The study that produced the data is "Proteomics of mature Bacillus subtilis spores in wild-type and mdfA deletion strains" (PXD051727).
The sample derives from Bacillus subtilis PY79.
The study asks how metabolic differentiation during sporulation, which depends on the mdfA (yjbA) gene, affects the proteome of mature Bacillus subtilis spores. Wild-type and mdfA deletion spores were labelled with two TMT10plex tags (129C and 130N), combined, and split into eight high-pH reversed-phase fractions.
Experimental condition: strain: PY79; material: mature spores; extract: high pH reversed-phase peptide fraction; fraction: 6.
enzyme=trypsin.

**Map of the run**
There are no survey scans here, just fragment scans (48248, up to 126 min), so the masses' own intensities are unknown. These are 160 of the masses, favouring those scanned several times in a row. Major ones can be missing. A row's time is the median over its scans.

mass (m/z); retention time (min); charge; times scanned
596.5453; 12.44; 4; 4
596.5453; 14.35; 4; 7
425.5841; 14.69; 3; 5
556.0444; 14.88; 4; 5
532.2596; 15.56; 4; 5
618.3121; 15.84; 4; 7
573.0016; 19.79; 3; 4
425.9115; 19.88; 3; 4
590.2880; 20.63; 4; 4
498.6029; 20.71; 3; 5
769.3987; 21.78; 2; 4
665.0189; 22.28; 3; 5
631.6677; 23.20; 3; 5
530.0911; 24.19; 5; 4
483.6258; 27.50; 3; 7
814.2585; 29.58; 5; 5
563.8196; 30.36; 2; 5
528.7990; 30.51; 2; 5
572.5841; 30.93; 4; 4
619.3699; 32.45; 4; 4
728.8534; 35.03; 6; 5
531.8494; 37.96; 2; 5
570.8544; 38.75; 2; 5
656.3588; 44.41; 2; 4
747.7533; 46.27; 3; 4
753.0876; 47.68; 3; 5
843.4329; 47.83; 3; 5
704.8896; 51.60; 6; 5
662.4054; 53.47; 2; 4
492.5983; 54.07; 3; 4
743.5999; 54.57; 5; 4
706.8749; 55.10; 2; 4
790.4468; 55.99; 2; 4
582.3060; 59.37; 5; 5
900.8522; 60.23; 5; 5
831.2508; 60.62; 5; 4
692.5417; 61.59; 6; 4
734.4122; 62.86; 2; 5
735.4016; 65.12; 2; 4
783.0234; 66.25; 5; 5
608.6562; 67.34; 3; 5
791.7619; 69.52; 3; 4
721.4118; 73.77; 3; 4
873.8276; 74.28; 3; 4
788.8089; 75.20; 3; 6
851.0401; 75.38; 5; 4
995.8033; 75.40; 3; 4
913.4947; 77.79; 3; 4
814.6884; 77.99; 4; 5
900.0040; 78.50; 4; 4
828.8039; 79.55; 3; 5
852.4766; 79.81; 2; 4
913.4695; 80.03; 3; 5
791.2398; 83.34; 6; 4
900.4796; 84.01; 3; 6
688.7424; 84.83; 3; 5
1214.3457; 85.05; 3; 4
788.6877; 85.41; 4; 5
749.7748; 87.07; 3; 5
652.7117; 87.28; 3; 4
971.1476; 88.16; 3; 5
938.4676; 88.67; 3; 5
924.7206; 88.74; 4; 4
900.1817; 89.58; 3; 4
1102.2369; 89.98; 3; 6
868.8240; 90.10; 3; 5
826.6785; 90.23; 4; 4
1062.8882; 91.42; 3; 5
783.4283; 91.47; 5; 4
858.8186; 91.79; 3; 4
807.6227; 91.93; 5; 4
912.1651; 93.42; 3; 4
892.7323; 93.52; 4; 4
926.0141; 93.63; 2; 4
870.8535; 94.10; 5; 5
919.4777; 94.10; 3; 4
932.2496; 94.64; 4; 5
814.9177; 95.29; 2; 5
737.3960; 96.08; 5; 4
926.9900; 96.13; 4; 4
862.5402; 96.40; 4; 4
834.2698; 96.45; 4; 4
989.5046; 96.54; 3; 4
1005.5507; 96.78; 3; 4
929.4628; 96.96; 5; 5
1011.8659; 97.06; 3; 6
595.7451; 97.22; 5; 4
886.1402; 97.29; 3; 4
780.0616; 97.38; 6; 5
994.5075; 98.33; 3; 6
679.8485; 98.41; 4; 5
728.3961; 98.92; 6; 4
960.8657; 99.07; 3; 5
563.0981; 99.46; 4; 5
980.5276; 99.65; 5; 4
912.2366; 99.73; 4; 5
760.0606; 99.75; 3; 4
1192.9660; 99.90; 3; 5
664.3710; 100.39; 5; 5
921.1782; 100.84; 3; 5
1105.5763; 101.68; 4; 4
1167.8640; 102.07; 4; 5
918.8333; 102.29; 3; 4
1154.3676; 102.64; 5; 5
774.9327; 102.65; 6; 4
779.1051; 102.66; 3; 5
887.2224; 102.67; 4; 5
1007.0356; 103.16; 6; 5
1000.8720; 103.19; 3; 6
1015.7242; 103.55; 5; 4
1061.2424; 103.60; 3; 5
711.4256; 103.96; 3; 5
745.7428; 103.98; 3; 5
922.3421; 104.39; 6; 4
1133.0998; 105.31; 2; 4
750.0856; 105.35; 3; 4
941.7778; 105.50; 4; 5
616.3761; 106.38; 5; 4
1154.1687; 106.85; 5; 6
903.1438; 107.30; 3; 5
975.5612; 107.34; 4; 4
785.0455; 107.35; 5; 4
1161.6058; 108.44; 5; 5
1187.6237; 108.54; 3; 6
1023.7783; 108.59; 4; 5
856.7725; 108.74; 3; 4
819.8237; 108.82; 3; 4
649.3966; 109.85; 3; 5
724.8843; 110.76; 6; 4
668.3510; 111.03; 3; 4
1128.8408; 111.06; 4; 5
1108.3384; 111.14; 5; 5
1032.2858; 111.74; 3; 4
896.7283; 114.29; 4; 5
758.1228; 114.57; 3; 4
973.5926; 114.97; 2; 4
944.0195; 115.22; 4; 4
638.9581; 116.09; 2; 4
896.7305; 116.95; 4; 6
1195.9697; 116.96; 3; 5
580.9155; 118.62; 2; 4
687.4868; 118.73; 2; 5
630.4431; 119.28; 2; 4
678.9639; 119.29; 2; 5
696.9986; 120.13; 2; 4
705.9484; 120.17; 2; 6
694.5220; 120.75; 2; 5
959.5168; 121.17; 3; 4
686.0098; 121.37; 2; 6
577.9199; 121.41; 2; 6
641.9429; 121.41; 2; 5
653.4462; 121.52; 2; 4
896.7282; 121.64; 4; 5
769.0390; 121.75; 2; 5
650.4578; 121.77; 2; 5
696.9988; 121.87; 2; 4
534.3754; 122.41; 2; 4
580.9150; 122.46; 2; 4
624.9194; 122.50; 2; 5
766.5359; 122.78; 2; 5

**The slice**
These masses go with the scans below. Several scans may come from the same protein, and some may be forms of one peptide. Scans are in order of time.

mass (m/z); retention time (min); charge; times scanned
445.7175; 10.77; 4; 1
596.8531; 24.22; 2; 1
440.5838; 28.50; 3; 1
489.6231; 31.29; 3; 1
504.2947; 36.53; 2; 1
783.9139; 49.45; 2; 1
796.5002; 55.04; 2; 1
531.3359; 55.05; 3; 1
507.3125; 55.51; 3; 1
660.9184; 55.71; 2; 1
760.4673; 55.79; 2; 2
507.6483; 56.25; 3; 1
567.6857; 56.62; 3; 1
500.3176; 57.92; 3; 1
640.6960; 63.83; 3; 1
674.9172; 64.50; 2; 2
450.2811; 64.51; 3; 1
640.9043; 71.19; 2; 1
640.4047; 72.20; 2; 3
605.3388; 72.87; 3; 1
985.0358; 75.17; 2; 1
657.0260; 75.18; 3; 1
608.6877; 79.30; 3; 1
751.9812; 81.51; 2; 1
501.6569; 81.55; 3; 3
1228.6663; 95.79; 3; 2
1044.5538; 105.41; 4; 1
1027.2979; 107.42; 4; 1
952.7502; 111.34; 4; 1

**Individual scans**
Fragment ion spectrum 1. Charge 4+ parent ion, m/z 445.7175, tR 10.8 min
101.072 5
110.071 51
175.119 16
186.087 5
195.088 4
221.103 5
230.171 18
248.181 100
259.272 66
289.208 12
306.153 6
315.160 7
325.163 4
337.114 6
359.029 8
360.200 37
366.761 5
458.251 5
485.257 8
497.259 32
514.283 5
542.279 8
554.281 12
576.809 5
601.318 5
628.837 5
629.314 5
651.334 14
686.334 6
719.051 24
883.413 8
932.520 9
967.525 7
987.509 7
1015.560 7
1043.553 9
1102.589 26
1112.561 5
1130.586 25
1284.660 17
Sequence: none found

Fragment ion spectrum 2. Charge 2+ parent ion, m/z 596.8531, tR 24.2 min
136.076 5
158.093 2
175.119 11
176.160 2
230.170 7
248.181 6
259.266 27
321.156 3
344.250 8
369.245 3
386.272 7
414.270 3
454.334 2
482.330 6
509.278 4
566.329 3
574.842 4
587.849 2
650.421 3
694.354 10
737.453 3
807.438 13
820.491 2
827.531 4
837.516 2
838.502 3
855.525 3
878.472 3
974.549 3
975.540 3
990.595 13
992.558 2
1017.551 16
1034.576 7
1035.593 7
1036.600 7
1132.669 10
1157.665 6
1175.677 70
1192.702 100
Sequence: (+229.16)-RLPASTYR
Estimated probability: 0.99
Protein: DNA gyrase subunit A (gyrA, P05653)
Assigned peaks:
precursor	1192.702
y7	807.438
y1	175.119
y6	694.354
b1	386.272
intact tag	230.170
b2-NH3	482.330
immonium Y	136.076
a6	827.531
b6-NH3	838.502
y2-NH3	321.156
b4-NH3	650.421
b5-NH3	737.453
b6	855.525
precursor-H2O++	587.849
y1-NH3	158.093
b6-H2O	837.516

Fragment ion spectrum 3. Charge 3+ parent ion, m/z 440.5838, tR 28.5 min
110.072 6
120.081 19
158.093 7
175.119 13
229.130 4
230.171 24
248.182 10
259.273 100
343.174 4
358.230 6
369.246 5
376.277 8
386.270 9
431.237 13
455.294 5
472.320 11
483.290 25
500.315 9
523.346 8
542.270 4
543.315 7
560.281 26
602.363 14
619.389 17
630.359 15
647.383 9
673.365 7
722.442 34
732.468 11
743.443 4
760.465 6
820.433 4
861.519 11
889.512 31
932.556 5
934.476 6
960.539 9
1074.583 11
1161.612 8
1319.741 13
Sequence: (+229.16)-RNFIEANAR
Estimated probability: 0.99
Protein: DNA gyrase subunit B (gyrB, P05652)
Assigned peaks:
b5	889.512
y5	560.281
b2-NH3	483.290
intact tag	230.171
immonium F	120.081
a3	619.389
b3-NH3	630.359
precursor	1319.741
y4	431.237
y1	175.119
a5	861.519
a4	732.468
a2	472.320
b7	1074.583
b3	647.383
b2	500.315
b1	386.270
y1-NH3	158.093
y6	673.365
b4	760.465
y8	934.476
y7	820.433
y3-NH3	343.174
y2-NH3	229.130
b4-NH3	743.443
y5-H2O	542.270

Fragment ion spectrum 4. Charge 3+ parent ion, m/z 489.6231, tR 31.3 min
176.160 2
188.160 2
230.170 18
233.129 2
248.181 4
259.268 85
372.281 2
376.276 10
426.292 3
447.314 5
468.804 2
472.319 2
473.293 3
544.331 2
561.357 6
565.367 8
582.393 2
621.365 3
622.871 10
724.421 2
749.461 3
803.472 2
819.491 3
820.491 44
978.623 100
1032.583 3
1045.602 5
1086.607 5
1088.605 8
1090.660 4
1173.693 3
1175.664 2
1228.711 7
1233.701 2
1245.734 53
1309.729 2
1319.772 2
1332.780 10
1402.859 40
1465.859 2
Sequence: (+229.16)-M(+15.99)LRPYNAK(+229.16)
Estimated probability: 0.90
Protein: Octanoyl-[GcvH]:protein N-octanoyltransferase (lipL, P39648)
Assigned peaks:
intact tag	230.170
y1	376.276
y3	561.357
y2	447.314
y7	1090.660
b2-CH4SO	426.292
y4	724.421
b3-CH4SO	582.393
y3-NH3	544.331

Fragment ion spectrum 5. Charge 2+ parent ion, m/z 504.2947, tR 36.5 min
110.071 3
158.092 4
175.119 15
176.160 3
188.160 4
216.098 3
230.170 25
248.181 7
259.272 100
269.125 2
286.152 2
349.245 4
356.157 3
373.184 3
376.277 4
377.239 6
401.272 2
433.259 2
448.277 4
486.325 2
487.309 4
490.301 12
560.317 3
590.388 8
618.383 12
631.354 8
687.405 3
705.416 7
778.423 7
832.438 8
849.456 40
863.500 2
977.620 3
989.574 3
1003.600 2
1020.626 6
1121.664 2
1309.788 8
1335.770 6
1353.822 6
Sequence: (+229.16)-FAGISQR
Estimated probability: 0.90
Close rivals: (+229.16)-FAGLSQR 0.05
Protein: Octanoyl-[GcvH]:protein N-octanoyltransferase (lipL, P39648) (or a close relative)
Assigned peaks for the leading candidate:
intact tag	230.170
y1	175.119
b4	618.383
y6	631.354
a4	590.388
b5	705.416
b1	377.239
b2	448.277
a1	349.245
y1-NH3	158.092
b5-H2O	687.405
y3-NH3	373.184
y5	560.317
y2-NH3	286.152

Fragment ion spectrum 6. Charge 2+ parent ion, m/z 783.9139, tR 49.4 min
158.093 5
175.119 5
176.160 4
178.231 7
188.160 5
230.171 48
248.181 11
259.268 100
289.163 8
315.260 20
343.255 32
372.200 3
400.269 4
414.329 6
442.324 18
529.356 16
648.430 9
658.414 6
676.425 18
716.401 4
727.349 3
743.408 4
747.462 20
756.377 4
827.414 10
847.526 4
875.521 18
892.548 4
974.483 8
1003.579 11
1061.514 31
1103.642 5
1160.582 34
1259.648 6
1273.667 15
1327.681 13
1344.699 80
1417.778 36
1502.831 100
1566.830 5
Sequence: (+229.16)-LVSFAQQQM(+15.99)GGR
Estimated probability: 0.99
Protein: Small, acid-soluble spore protein B (sspB, P04832)
Assigned peaks:
intact tag	230.171
y11-CH4SO	1160.582
b1	343.255
y10-CH4SO	1061.514
a1	315.260
b5	747.462
b4	676.425
b6	875.521
b2	442.324
b3	529.356
b7	1003.579
y8-CH4SO	827.414
a4	648.430
y9-CH4SO	974.483
y3	289.163
b4-H2O	658.414
a2	414.329
y1	175.119
y1-NH3	158.093
precursor	1566.830
y7-CH4SO	756.377
a6	847.526
y4-CH4SO	372.200

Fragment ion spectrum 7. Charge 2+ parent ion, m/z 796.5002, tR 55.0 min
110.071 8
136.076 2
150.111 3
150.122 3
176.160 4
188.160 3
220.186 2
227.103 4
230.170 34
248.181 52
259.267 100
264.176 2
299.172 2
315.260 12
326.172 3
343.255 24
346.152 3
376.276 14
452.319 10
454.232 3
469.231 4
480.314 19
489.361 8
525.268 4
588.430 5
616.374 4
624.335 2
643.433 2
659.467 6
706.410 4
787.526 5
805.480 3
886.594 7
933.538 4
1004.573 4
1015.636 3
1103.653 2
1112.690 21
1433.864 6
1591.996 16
Sequence: (+229.16)-LHPEVQAVLK(+229.16)
Estimated probability: 0.99
Protein: Large ribosomal subunit protein bL9 (rplI, P37437)
Assigned peaks:
intact tag	230.170
b1	343.255
y8	1112.690
b2	480.314
precursor	1591.996
y1	376.276
a1	315.260
a2	452.319
y2	489.361
immonium H	110.071
y6	886.594
y4	659.467
y5	787.526
y3	588.430
b7	1004.573
b6	933.538
internal PEVQA	525.268
y9-H2O++	616.374
b4	706.410
y7	1015.636
b5	805.480
internal PEVQ	454.232
internal PEV	326.172
internal VQA	299.172
b8	1103.653
internal PEVQAV	624.335

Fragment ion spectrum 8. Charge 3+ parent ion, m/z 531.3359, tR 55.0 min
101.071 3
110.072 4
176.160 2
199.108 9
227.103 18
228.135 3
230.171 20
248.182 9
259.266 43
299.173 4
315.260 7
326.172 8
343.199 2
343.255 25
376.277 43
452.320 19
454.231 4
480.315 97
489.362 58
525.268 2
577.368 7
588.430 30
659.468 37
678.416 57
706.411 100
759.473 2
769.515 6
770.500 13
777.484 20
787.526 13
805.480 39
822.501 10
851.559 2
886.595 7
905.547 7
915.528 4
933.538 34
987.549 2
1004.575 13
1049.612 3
The same neutral mass as scan 7, in a different charge state and at about the same time. Shared peaks include that scan's b6, b7, y1, y2, y3, y4, y5 and y6.
Sequence: (+229.16)-LHPEVQAVLK(+229.16)
Estimated probability: 0.99
Protein: Large ribosomal subunit protein bL9 (rplI, P37437)
Assigned peaks:
b4	706.411
b2	480.315
y2	489.362
a4	678.416
y1	376.277
b5	805.480
y4	659.468
b6	933.538
y3	588.430
b1	343.255
a5	777.484
intact tag	230.171
a2	452.320
internal PE	227.103
y5-NH3	770.500
b7	1004.575
y5	787.526
internal PE-CO	199.108
internal PEV	326.172
a1	315.260
y6	886.595
b3	577.368
a6	905.547
internal PEVQ	454.231
immonium H	110.072
internal VQA	299.173
b6-H2O	915.528
internal VQ	228.135
immonium Q	101.071
b7-NH3	987.549
internal PEVQA	525.268

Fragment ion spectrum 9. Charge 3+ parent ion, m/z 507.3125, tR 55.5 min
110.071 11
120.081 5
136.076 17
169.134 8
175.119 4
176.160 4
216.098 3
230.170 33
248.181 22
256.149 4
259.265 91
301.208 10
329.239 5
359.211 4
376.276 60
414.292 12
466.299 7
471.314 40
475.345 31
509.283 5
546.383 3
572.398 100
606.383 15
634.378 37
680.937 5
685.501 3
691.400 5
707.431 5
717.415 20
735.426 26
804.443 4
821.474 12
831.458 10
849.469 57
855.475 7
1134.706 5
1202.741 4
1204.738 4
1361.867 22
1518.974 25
Sequence: (+229.16)-ALGYTNVPVK(+229.16)
Estimated probability: 0.99
Protein: Large ribosomal subunit protein bL9 (rplI, P37437)
Assigned peaks:
y3	572.398
y1	376.276
b6	849.469
b3	471.314
b4	634.378
intact tag	230.170
y2	475.345
b5	735.426
b5-H2O	717.415
immonium Y	136.076
a4	606.383
a6	821.474
b2	414.292
b6-H2O	831.458
b1	301.208
a5	707.431
internal TN	216.098

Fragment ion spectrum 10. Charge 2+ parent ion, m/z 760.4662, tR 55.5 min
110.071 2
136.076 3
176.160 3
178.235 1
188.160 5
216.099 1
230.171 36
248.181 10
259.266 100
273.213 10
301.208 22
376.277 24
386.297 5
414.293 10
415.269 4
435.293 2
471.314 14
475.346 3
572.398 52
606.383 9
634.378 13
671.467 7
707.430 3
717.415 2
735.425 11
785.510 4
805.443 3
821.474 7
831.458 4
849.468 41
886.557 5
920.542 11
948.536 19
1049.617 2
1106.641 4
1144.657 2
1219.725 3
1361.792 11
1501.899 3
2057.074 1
The same neutral mass as scan 9, in a different charge state and at about the same time. Recurring here: scan 9's b2, b3, b4, b5, b6, y1, y2 and y3.
Sequence: (+229.16)-ALGYTNVPVK(+229.16)
Estimated probability: 0.99
Protein: Large ribosomal subunit protein bL9 (rplI, P37437)
Assigned peaks:
y3	572.398
b6	849.468
intact tag	230.171
y1	376.277
b1	301.208
b7	948.536
b3	471.314
b4	634.378
a7	920.542
b5	735.425
b2	414.293
a1	273.213
a4	606.383
a6	821.474
y4	671.467
y6	886.557
a2	386.297
b6-H2O	831.458
y8	1106.641
y5	785.510
y2	475.346
immonium Y	136.076
a5	707.430
y9	1219.725
b5-H2O	717.415
b9	1144.657
y7	1049.617
internal TN	216.099

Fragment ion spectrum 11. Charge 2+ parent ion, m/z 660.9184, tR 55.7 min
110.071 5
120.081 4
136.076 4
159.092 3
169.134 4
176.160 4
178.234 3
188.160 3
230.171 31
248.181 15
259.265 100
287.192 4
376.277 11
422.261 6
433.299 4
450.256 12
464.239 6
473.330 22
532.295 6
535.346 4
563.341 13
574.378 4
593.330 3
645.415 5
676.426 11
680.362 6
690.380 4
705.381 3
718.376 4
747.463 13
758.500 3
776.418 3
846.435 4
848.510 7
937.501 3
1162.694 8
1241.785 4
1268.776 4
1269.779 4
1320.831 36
Sequence: (+229.16)-GYILATPK(+229.16)
Estimated probability: 0.99
Protein: Membrane protein YneK (yneK, P45711)
Assigned peaks:
precursor	1320.831
intact tag	230.171
y2	473.330
b3	563.341
b5	747.463
b2	450.256
b4	676.426
y1	376.277
b6	848.510
a2	422.261
y4	645.415
a3	535.346
y3	574.378
b1	287.192
immonium Y	136.076
y5	758.500

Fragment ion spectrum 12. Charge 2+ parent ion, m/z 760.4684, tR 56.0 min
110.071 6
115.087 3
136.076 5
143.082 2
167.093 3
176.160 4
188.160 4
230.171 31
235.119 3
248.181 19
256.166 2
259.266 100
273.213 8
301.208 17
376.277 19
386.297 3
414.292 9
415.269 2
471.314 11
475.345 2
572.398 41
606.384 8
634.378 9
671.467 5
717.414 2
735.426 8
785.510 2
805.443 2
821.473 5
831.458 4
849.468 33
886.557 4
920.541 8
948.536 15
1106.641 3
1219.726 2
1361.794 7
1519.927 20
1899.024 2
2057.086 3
The same precursor as scan 10. The peaks in common include that scan's y1, y2, y3, y4, y5, y6, y8 and y9.
Sequence: (+229.16)-ALGYTNVPVK(+229.16)
Estimated probability: 0.99
Protein: Large ribosomal subunit protein bL9 (rplI, P37437)
Assigned peaks:
y3	572.398
b6	849.468
intact tag	230.171
precursor	1519.927
y1	376.277
b1	301.208
b7	948.536
b3	471.314
b4	634.378
b2	414.292
a1	273.213
a4	606.384
b5	735.426
a7	920.541
a6	821.473
immonium Y	136.076
y4	671.467
b6-H2O	831.458
y6	886.557
a2	386.297
y8	1106.641
y2	475.345
y5	785.510
b5-H2O	717.414
y9	1219.726

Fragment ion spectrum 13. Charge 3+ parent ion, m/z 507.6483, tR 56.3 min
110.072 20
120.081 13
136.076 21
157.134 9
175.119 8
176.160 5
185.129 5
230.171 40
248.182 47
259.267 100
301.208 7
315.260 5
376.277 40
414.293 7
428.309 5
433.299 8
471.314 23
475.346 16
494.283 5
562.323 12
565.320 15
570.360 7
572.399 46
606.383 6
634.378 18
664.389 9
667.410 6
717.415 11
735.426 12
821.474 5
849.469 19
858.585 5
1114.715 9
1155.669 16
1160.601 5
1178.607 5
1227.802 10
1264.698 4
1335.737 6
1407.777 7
Sequence: (+229.16)-ALGYTNVPVK(+229.16) via the M+1 peak
Estimated probability: 0.99
Protein: Large ribosomal subunit protein bL9 (rplI, P37437)
Assigned peaks:
y3	572.399
y1	376.277
intact tag	230.171
b3	471.314
immonium Y	136.076
b6	849.469
b4	634.378
y2	475.346
b5	735.426
b5-H2O	717.415
b2	414.293
b1	301.208
a4	606.383
a6	821.474

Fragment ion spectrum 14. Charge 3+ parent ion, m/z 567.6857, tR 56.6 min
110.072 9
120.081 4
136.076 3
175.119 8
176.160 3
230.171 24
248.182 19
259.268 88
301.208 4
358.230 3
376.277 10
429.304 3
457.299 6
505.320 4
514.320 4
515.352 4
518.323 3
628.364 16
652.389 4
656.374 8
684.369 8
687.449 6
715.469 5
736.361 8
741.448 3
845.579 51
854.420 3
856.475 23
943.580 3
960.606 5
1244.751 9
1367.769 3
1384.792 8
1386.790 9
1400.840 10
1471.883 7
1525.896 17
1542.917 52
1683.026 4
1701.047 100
Sequence: (+229.16)-AGVGNIDLSIK(+229.16)R
Estimated probability: 0.99
Protein: Carboxy-terminal processing protease CtpA (ctpA, O34666)
Assigned peaks:
precursor	1701.047
y5	845.579
intact tag	230.171
b7	856.475
b5	628.364
y11	1400.840
y9	1244.751
y1	175.119
b3	457.299
y4-NH3	715.469
y6	960.606
b4	514.320
y2-NH3	515.352
b1	301.208
b2	358.230
a3	429.304
y6-NH3	943.580
b6	741.448

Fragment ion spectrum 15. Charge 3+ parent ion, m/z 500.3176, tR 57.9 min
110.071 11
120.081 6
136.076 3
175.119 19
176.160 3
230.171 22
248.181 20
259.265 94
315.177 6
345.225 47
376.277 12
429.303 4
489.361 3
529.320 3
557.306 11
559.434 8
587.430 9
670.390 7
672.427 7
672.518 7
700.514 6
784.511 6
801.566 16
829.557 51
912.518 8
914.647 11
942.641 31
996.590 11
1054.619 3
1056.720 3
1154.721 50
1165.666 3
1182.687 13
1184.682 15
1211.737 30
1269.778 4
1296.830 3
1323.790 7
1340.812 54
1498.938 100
Sequence: (+229.16)-K(+229.16)LELPDGIR
Estimated probability: 0.99
Protein: Large ribosomal subunit protein bL9 (rplI, P37437)
Assigned peaks:
precursor	1498.938
b3	829.557
b6	1154.721
y3	345.225
b4	942.641
b7	1211.737
intact tag	230.171
y1	175.119
a3	801.566
a4	914.647
y5	557.306
b1	587.430
a1	559.434
y8	912.518
y6	670.390
a2	672.518
b2	700.514

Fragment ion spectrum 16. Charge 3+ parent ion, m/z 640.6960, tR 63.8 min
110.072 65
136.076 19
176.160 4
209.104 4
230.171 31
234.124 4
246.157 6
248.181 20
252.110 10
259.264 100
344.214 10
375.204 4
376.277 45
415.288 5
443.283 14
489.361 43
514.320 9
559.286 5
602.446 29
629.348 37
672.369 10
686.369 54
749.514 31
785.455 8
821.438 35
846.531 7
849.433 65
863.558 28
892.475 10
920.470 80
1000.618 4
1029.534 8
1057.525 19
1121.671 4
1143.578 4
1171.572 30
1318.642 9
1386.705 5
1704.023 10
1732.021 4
Sequence: (+229.16)-NVADGYAHNFLIK(+229.16)
Estimated probability: 0.99
Protein: Large ribosomal subunit protein bL9 (rplI, P37437)
Assigned peaks:
b7	920.470
immonium H	110.072
b6	849.433
b5	686.369
y1	376.277
y2	489.361
b4	629.348
a6	821.438
y4	749.514
intact tag	230.171
b9	1171.572
y3	602.446
y5	863.558
b8	1057.525
immonium Y	136.076
b2	443.283
b1	344.214
a7	892.475
internal HN	252.110
b3	514.320
b10	1318.642
a8	1029.534
y5-NH3	846.531
a2	415.288
internal AH	209.104
internal NFL	375.204
a9	1143.578
y6	1000.618

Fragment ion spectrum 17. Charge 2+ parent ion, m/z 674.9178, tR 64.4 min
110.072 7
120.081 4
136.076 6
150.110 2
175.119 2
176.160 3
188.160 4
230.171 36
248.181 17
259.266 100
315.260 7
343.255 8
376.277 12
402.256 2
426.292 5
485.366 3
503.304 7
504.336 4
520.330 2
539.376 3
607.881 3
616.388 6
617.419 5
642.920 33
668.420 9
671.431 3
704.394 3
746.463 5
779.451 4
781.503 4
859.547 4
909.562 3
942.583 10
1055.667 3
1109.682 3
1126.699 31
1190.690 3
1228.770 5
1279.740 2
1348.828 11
Sequence: (+229.16)-LM(+15.99)IELQK(+229.16)
Estimated probability: 0.90
Protein: Carboxy-terminal processing protease CtpA (ctpA, O34666)
Assigned peaks:
intact tag	230.171
precursor-CH4SO++	642.920
y1	376.277
precursor	1348.828
y6-CH4SO	942.583
b4-CH4SO	668.420
b1	343.255
a1	315.260
b2-CH4SO	426.292
y4	746.463
y3	617.419
b5-CH4SO	781.503
y2	504.336
y5	859.547
b6-CH4SO	909.562
b3-CH4SO	539.376

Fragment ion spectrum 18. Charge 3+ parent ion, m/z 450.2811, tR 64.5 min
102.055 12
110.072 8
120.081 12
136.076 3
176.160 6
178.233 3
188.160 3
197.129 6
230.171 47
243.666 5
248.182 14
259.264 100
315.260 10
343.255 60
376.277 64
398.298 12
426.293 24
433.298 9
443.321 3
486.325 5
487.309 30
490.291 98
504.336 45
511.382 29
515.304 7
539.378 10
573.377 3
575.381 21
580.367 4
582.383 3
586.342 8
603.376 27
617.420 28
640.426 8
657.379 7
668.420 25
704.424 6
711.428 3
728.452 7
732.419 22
Same neutral mass as scan 17, at another charge and at about the same time. Recurring here: that scan's b1, y1, y2 and y3.
Sequence: (+229.16)-LM(+15.99)IELQK(+229.16)
Estimated probability: 0.99
Protein: Carboxy-terminal processing protease CtpA (ctpA, O34666)
Assigned peaks:
b2	490.291
y1	376.277
b1	343.255
intact tag	230.171
y2	504.336
y2-NH3	487.309
y3	617.420
b3	603.376
b4-CH4SO	668.420
b2-CH4SO	426.293
b4	732.419
a3	575.381
immonium E	102.055
a1	315.260
b3-CH4SO	539.378
y4-H2O	728.452
a4	704.424
y2-H2O	486.325
Probably mixed in: (+229.16)-AVDAAIFGK(+229.16), charge 3, m/z 450.61; its peaks: y2 433.298, b3 515.304, y3 580.367, b4 586.342, b5 657.379

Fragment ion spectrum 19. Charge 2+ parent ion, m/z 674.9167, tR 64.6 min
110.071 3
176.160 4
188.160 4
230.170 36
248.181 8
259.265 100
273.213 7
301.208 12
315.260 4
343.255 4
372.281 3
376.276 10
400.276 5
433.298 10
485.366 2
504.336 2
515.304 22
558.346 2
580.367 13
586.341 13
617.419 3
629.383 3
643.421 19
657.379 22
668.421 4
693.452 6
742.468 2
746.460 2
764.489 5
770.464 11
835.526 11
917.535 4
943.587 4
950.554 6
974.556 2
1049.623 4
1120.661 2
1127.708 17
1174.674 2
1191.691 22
Same precursor as scan 17 and at about the same time. The peaks in common include scan 17's b1, y1, y2, y3 and y4.
Sequence: (+229.16)-LM(+15.99)IELQK(+229.16)
Estimated probability: 0.90
Protein: Carboxy-terminal processing protease CtpA (ctpA, O34666)
Assigned peaks:
intact tag	230.170
y1	376.276
a1	315.260
b1	343.255
b4-CH4SO	668.421
y3	617.419
y2	504.336
y4	746.460

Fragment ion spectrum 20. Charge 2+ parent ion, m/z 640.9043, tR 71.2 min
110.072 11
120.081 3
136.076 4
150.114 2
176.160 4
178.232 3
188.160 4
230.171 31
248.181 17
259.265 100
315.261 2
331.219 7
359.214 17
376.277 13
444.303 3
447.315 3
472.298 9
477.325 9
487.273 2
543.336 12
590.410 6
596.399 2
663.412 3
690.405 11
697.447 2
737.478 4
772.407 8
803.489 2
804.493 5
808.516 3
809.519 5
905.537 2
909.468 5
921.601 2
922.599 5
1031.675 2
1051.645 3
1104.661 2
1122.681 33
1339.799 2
Sequence: (+229.16)-ELAFLTK(+229.16) via the M+1 peak
Estimated probability: 0.99
Protein: DNA gyrase subunit B (gyrB, P05652)
Assigned peaks:
intact tag	230.171
b1	359.214
y1	376.277
b3	543.336
b4	690.405
y2	477.325
b2	472.298
a1	331.219
y3	590.410
y5 13C	809.519
b5 13C	804.493
y6 13C	922.599
y4	737.478
immonium F	120.081
a2	444.303
y5	808.516
b5	803.489
y6	921.601

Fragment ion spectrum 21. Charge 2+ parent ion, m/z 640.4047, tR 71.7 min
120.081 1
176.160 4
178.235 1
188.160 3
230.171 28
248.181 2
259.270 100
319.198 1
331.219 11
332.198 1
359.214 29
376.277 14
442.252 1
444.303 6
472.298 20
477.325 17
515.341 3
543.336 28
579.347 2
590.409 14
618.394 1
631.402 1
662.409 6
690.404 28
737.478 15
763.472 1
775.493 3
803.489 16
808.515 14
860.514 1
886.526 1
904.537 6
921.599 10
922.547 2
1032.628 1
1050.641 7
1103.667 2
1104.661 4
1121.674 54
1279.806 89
Sequence: (+229.16)-ELAFLTK(+229.16)
Estimated probability: 0.99
Protein: DNA gyrase subunit B (gyrB, P05652)
Assigned peaks:
precursor	1279.806
b1	359.214
b4	690.404
b3	543.336
intact tag	230.171
b2	472.298
y2	477.325
b5	803.489
y4	737.478
y5	808.515
y3	590.409
y1	376.277
a1	331.219
y6	921.599
a4	662.409
a2	444.303
b6	904.537
a3	515.341
a5	775.493
internal LAF	332.198
immonium F	120.081
precursor-H2O++	631.402
b6-H2O	886.526

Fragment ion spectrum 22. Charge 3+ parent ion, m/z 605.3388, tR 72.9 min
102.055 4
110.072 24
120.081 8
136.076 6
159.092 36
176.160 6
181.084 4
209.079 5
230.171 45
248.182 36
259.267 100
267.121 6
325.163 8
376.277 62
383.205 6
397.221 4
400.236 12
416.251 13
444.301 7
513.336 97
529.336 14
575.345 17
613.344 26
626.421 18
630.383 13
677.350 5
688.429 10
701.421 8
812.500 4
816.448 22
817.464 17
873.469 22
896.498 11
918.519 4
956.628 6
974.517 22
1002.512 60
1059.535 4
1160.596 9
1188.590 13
Sequence: (+229.16)-WLTADGEWIHK(+229.16)
Estimated probability: 0.99
Protein: Carboxy-terminal processing protease CtpA (ctpA, O34666)
Assigned peaks:
y2	513.336
y1	376.277
b7	1002.512
intact tag	230.171
immonium W	159.092
immonium H	110.072
b5	816.448
b6	873.469
a7	974.517
y3	626.421
b2	529.336
b1	416.251
b8	1188.590
b3	630.383
a8	1160.596
b4	701.421
y4	812.500
immonium E	102.055

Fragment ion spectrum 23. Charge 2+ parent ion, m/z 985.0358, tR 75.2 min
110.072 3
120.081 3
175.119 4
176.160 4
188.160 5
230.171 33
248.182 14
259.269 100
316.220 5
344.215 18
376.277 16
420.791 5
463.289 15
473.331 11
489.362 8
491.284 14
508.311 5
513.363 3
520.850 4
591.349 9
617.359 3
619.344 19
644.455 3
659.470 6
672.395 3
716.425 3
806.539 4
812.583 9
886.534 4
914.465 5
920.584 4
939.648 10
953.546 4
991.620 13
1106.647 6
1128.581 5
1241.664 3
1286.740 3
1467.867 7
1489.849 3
Sequence: (+229.16)-NFQPM(+15.99)N(+0.98)ANFGLLK(+229.16)
Estimated probability: 0.90
Protein: Methylenetetrahydrofolate--tRNA-(uracil-5-)-methyltransferase TrmFO (trmFO, P39815)
Assigned peaks:
intact tag	230.171
b3	619.344
b1	344.215
y1	376.277
a2	463.289
b2	491.284
y7	991.620
a3	591.349
y2	489.362
y8	1106.647
y4	659.470
b6-CH4SO	914.465
a1	316.220
y5	806.539
y6	920.584
y10-CH4SO	1286.740
immonium F	120.081

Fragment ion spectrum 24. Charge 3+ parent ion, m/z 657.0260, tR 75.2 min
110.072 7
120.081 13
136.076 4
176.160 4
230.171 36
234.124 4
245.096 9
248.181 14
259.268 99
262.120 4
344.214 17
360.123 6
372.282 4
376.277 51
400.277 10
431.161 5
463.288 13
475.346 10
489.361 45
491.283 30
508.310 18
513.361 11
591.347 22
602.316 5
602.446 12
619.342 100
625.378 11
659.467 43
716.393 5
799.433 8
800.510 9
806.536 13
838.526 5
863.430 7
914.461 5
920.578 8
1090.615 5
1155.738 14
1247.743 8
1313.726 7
Same neutral mass as scan 23, at another charge and at about the same time. Recurring here: that scan's b1, b2, b3, y1, y2, y4, y5 and y6.
Sequence: (+229.16)-NFQPM(+15.99)N(+0.98)ANFGLLK(+229.16)
Estimated probability: 0.75
Close rivals: (+229.16)-NFQPM(+15.99)NAN(+0.98)FGLLK(+229.16) 0.10; (+229.16)-NFQPM(+15.99)NANFGLLK(+229.16) via the M+1 peak 0.10
Protein: Methylenetetrahydrofolate--tRNA-(uracil-5-)-methyltransferase TrmFO (trmFO, P39815)
Assigned peaks for the leading candidate:
b3	619.342
y1	376.277
y2	489.361
y4	659.467
intact tag	230.171
b2	491.283
a3	591.347
b1	344.214
immonium F	120.081
y5	806.536
a2	463.288
y3	602.446
internal PM(+15.99)	245.096
b5-CH4SO	799.433
y6	920.578
b5	863.430
internal PM(+15.99)N(+0.98)	360.123
b4	716.393
b6-CH4SO	914.461
internal PM(+15.99)N(+0.98)A	431.161
b3-NH3	602.316
internal NF	262.120
internal NF-CO	234.124

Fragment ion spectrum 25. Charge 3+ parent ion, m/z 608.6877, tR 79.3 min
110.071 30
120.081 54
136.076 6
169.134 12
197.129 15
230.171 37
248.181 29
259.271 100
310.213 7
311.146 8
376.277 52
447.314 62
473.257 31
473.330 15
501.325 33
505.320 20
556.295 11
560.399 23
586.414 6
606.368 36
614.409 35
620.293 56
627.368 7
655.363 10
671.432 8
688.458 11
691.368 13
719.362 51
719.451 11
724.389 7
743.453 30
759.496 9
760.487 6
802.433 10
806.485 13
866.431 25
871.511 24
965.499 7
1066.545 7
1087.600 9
Sequence: (+229.16)-TGLIEQFSLTEK(+229.16)
Estimated probability: 0.99
Protein: DNA gyrase subunit A (gyrA, P05653)
Assigned peaks:
immonium F	120.081
y1	376.277
intact tag	230.171
y3	606.368
b4	614.409
b3	501.325
b5	743.453
b6	871.511
y2	505.320
a3	473.330
y5	806.485
y4	719.451
b8-H2O	1087.600
a4	586.414

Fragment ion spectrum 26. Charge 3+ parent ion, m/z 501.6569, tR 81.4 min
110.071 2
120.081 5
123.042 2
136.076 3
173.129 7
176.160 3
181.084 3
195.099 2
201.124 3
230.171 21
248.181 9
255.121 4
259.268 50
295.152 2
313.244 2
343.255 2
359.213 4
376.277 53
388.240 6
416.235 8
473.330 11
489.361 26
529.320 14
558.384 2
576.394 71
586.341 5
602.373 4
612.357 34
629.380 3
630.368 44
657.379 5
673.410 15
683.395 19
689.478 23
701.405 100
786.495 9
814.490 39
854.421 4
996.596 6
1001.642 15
Sequence: (+229.16)-EGLTAIISIK(+229.16)
Estimated probability: 0.99
Protein: DNA gyrase subunit B (gyrB, P05652)
Assigned peaks:
b5	701.405
y3	576.394
y1	376.277
b4	630.368
b6	814.490
b4-H2O	612.357
y2	489.361
y4	689.478
intact tag	230.171
b5-H2O	683.395
a5	673.410
b3	529.320
a6	786.495
b2	416.235
internal IS-CO	173.129
b8-H2O	996.596
a2	388.240
a4	602.373
b1	359.213
internal IS	201.124
y3-H2O	558.384

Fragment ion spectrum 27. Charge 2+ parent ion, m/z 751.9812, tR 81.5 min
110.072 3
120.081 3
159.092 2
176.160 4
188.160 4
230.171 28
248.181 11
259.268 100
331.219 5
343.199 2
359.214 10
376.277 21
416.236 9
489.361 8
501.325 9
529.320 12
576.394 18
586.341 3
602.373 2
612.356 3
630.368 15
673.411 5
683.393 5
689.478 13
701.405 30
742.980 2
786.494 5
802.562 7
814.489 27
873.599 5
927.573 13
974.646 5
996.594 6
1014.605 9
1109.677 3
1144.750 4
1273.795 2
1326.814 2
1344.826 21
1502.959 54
Same neutral mass as scan 26, in a different charge state and at about the same time. The peaks in common include scan 26's b3, b4, b5, b6, y1, y2, y3 and y4.
Sequence: (+229.16)-EGLTAIISIK(+229.16)
Estimated probability: 0.99
Protein: DNA gyrase subunit B (gyrB, P05652)
Assigned peaks:
precursor	1502.959
b5	701.405
intact tag	230.171
b6	814.489
y1	376.277
y3	576.394
b4	630.368
y4	689.478
b7	927.573
b3	529.320
b1	359.214
a3	501.325
b2	416.236
b8	1014.605
y2	489.361
y5	802.562
b8-H2O	996.594
a5	673.411
a6	786.494
y6	873.599
y7	974.646
b5-H2O	683.393
a1	331.219
y9	1144.750
b9-H2O	1109.677
b4-H2O	612.356
a4	602.373
internal GLTA	343.199
precursor-H2O++	742.980

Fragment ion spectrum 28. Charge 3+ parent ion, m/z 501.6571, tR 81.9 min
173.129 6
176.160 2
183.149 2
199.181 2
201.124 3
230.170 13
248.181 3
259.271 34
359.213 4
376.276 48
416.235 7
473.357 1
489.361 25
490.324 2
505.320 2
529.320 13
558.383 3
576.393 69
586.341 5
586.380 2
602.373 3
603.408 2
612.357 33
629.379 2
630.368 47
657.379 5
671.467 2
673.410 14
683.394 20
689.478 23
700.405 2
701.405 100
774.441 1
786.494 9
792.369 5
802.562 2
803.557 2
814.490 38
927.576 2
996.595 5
Same precursor as scan 26. Recurring here: that scan's b3, b4, b5, b6, y1, y2, y3 and y4.
Sequence: (+229.16)-EGLTAIISIK(+229.16)
Estimated probability: 0.99
Protein: DNA gyrase subunit B (gyrB, P05652)
Assigned peaks:
b5	701.405
y3	576.393
y1	376.276
b4	630.368
b6	814.490
b4-H2O	612.357
y2	489.361
y4	689.478
b5-H2O	683.394
a5	673.410
b3	529.320
intact tag	230.170
a6	786.494
b2	416.235
internal IS-CO	173.129
b8-H2O	996.595
b1	359.213
a4	602.373
internal IS	201.124
y3-H2O	558.383
y4-H2O	671.467
y5	802.562
b7	927.576

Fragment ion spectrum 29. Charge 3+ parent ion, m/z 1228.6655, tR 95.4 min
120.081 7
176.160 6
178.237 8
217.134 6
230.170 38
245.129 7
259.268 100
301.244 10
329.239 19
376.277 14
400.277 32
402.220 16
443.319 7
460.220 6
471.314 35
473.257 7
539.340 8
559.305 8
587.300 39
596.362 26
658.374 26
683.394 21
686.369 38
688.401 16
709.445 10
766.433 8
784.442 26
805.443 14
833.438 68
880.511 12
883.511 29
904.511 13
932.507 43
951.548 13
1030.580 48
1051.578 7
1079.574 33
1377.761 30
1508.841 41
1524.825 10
Sequence: unidentified

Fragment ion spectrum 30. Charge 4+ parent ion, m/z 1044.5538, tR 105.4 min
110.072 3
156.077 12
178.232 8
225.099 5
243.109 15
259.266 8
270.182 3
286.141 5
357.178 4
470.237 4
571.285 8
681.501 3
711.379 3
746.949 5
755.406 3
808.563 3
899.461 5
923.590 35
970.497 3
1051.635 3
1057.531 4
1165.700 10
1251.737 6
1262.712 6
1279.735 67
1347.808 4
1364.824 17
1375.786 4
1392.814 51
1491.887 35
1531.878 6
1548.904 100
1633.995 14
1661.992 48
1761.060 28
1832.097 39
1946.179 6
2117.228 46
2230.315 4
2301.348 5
Sequence: no peptide assigned

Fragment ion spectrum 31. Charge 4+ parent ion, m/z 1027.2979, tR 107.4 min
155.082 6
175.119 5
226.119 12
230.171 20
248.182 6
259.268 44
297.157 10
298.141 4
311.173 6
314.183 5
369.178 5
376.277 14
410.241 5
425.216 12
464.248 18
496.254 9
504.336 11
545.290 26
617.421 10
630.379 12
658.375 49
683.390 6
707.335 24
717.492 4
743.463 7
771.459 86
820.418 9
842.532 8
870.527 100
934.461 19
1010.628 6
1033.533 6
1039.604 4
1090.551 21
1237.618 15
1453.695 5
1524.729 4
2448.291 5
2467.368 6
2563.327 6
Sequence: (+229.16)-SNDLLVPGAAQAIDQM(+15.99)K(+229.16)LEIASEFGVNLGADTTSR
Estimated probability: 0.75
Close rivals: (+229.16)-SNDLLVP(+15.99)GAAQAIDQMK(+229.16)LEIASEFGVNLGADTTSR 0.15
Protein: Small, acid-soluble spore protein B (sspB, P04832)
Assigned peaks for the leading candidate:
y7	707.335
y11	1090.551
intact tag	230.171
y9	934.461
y4	464.248
y12	1237.618
internal PGA	226.119
internal PGAAQ	425.216
internal PGAA	297.157
internal PGAAQA	496.254
y8	820.418
y10	1033.533
y22-CH4SO	2563.327
y21-CH4SO	2448.291
y1	175.119
y14	1453.695
y15	1524.729

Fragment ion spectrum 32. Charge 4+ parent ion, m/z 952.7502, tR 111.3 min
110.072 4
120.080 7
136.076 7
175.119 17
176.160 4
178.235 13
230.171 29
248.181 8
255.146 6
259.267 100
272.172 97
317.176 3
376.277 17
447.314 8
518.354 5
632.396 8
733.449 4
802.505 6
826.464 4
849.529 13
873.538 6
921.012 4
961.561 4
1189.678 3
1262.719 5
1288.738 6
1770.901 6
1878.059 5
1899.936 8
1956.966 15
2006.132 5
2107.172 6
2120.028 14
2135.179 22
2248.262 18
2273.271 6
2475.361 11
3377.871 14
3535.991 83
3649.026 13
Sequence: (+229.16)-NRSDLFFAGQM(+15.99)TGVEGYVESAASGLVAGINAAK(+229.16) via the M+3 peak
Estimated probability: 0.35
Close rivals: (+229.16)-N(+0.98)RSDLFFAGQM(+15.99)TGVEGYVESAASGLVAGINAAK(+229.16) via the M+2 peak 0.20; none of these 0.45
Protein: Methylenetetrahydrofolate--tRNA-(uracil-5-)-methyltransferase TrmFO (trmFO, P39815), if the peptide is right
Assigned peaks for the leading candidate:
intact tag	230.171
y20	2135.179
y1	376.277
y2	447.314
y4	632.396
immonium Y	136.076
immonium F	120.080
y6	802.505
y7	873.538
y3	518.354

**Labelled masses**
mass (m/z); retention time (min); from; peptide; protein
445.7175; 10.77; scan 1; not assigned; -
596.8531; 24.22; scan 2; (+229.16)-RLPASTYR; gyrA
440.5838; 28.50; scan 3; (+229.16)-RNFIEANAR; gyrB
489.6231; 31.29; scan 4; (+229.16)-M(+15.99)LRPYNAK(+229.16); lipL
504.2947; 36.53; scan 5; (+229.16)-FAGISQR; lipL (or a close relative)
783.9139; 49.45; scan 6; (+229.16)-LVSFAQQQM(+15.99)GGR; sspB
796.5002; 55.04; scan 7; (+229.16)-LHPEVQAVLK(+229.16); rplI
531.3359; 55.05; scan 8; (+229.16)-LHPEVQAVLK(+229.16); rplI
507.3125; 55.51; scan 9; (+229.16)-ALGYTNVPVK(+229.16); rplI
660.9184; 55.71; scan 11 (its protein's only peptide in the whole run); (+229.16)-GYILATPK(+229.16); yneK (rests on one peptide)
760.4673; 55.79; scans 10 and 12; (+229.16)-ALGYTNVPVK(+229.16); rplI
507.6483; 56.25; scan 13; (+229.16)-ALGYTNVPVK(+229.16) via the M+1 peak; rplI
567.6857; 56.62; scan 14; (+229.16)-AGVGNIDLSIK(+229.16)R; ctpA
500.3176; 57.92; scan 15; (+229.16)-K(+229.16)LELPDGIR; rplI
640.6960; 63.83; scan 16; (+229.16)-NVADGYAHNFLIK(+229.16); rplI
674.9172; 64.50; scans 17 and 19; (+229.16)-LM(+15.99)IELQK(+229.16); ctpA
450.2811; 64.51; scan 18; (+229.16)-LM(+15.99)IELQK(+229.16); ctpA
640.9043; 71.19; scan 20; (+229.16)-ELAFLTK(+229.16) via the M+1 peak; gyrB
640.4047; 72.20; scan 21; (+229.16)-ELAFLTK(+229.16); gyrB
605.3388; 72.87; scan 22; (+229.16)-WLTADGEWIHK(+229.16); ctpA
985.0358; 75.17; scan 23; (+229.16)-NFQPM(+15.99)N(+0.98)ANFGLLK(+229.16); trmFO
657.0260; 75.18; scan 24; (+229.16)-NFQPM(+15.99)N(+0.98)ANFGLLK(+229.16) (modification uncertain); trmFO
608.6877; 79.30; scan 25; (+229.16)-TGLIEQFSLTEK(+229.16); gyrA
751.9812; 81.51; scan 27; (+229.16)-EGLTAIISIK(+229.16); gyrB
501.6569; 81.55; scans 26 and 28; (+229.16)-EGLTAIISIK(+229.16); gyrB
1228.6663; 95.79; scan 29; not assigned; -
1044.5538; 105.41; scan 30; not assigned; -
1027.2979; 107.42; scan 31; (+229.16)-SNDLLVPGAAQAIDQM(+15.99)K(+229.16)LEIASEFGVNLGADTTSR (site uncertain); sspB
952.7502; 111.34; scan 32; (+229.16)-NRSDLFFAGQM(+15.99)TGVEGYVESAASGLVAGINAAK(+229.16) via the M+3 peak (only a guess); trmFO, if the peptide is right

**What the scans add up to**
- Scans 2 and 25: 2 peptides of DNA gyrase subunit A (gyrA, P05653). These scans cover residues 408-419 and 518-525 of its 821 residues.
- Scans 3, 20, 21, 26, 27 and 28: 3 peptides of DNA gyrase subunit B (gyrB, P05652). These scans cover residues 195-201, 321-330 and 623-631 of its 638 residues.
- Scans 4 and 5: 2 peptides of Octanoyl-[GcvH]:protein N-octanoyltransferase (lipL, P39648). These scans cover residues 132-139 and 163-169 of its 281 residues. 1 of the peptides could also come from a close relative.
- Scans 6 and 31: 2 peptides of Small, acid-soluble spore protein B (sspB, P04832). These scans cover residues 7-41 and 54-65 of its 67 residues.
- Scans 7, 8, 9, 10, 12, 13, 15 and 16: 4 peptides of Large ribosomal subunit protein bL9 (rplI, P37437). These scans cover residues 20-32 and 114-142 of its 149 residues.
- Scans 14, 17, 18, 19 and 22: 3 peptides of Carboxy-terminal processing protease CtpA (ctpA, O34666). These scans cover residues 174-185, 344-354 and 440-446 of its 466 residues.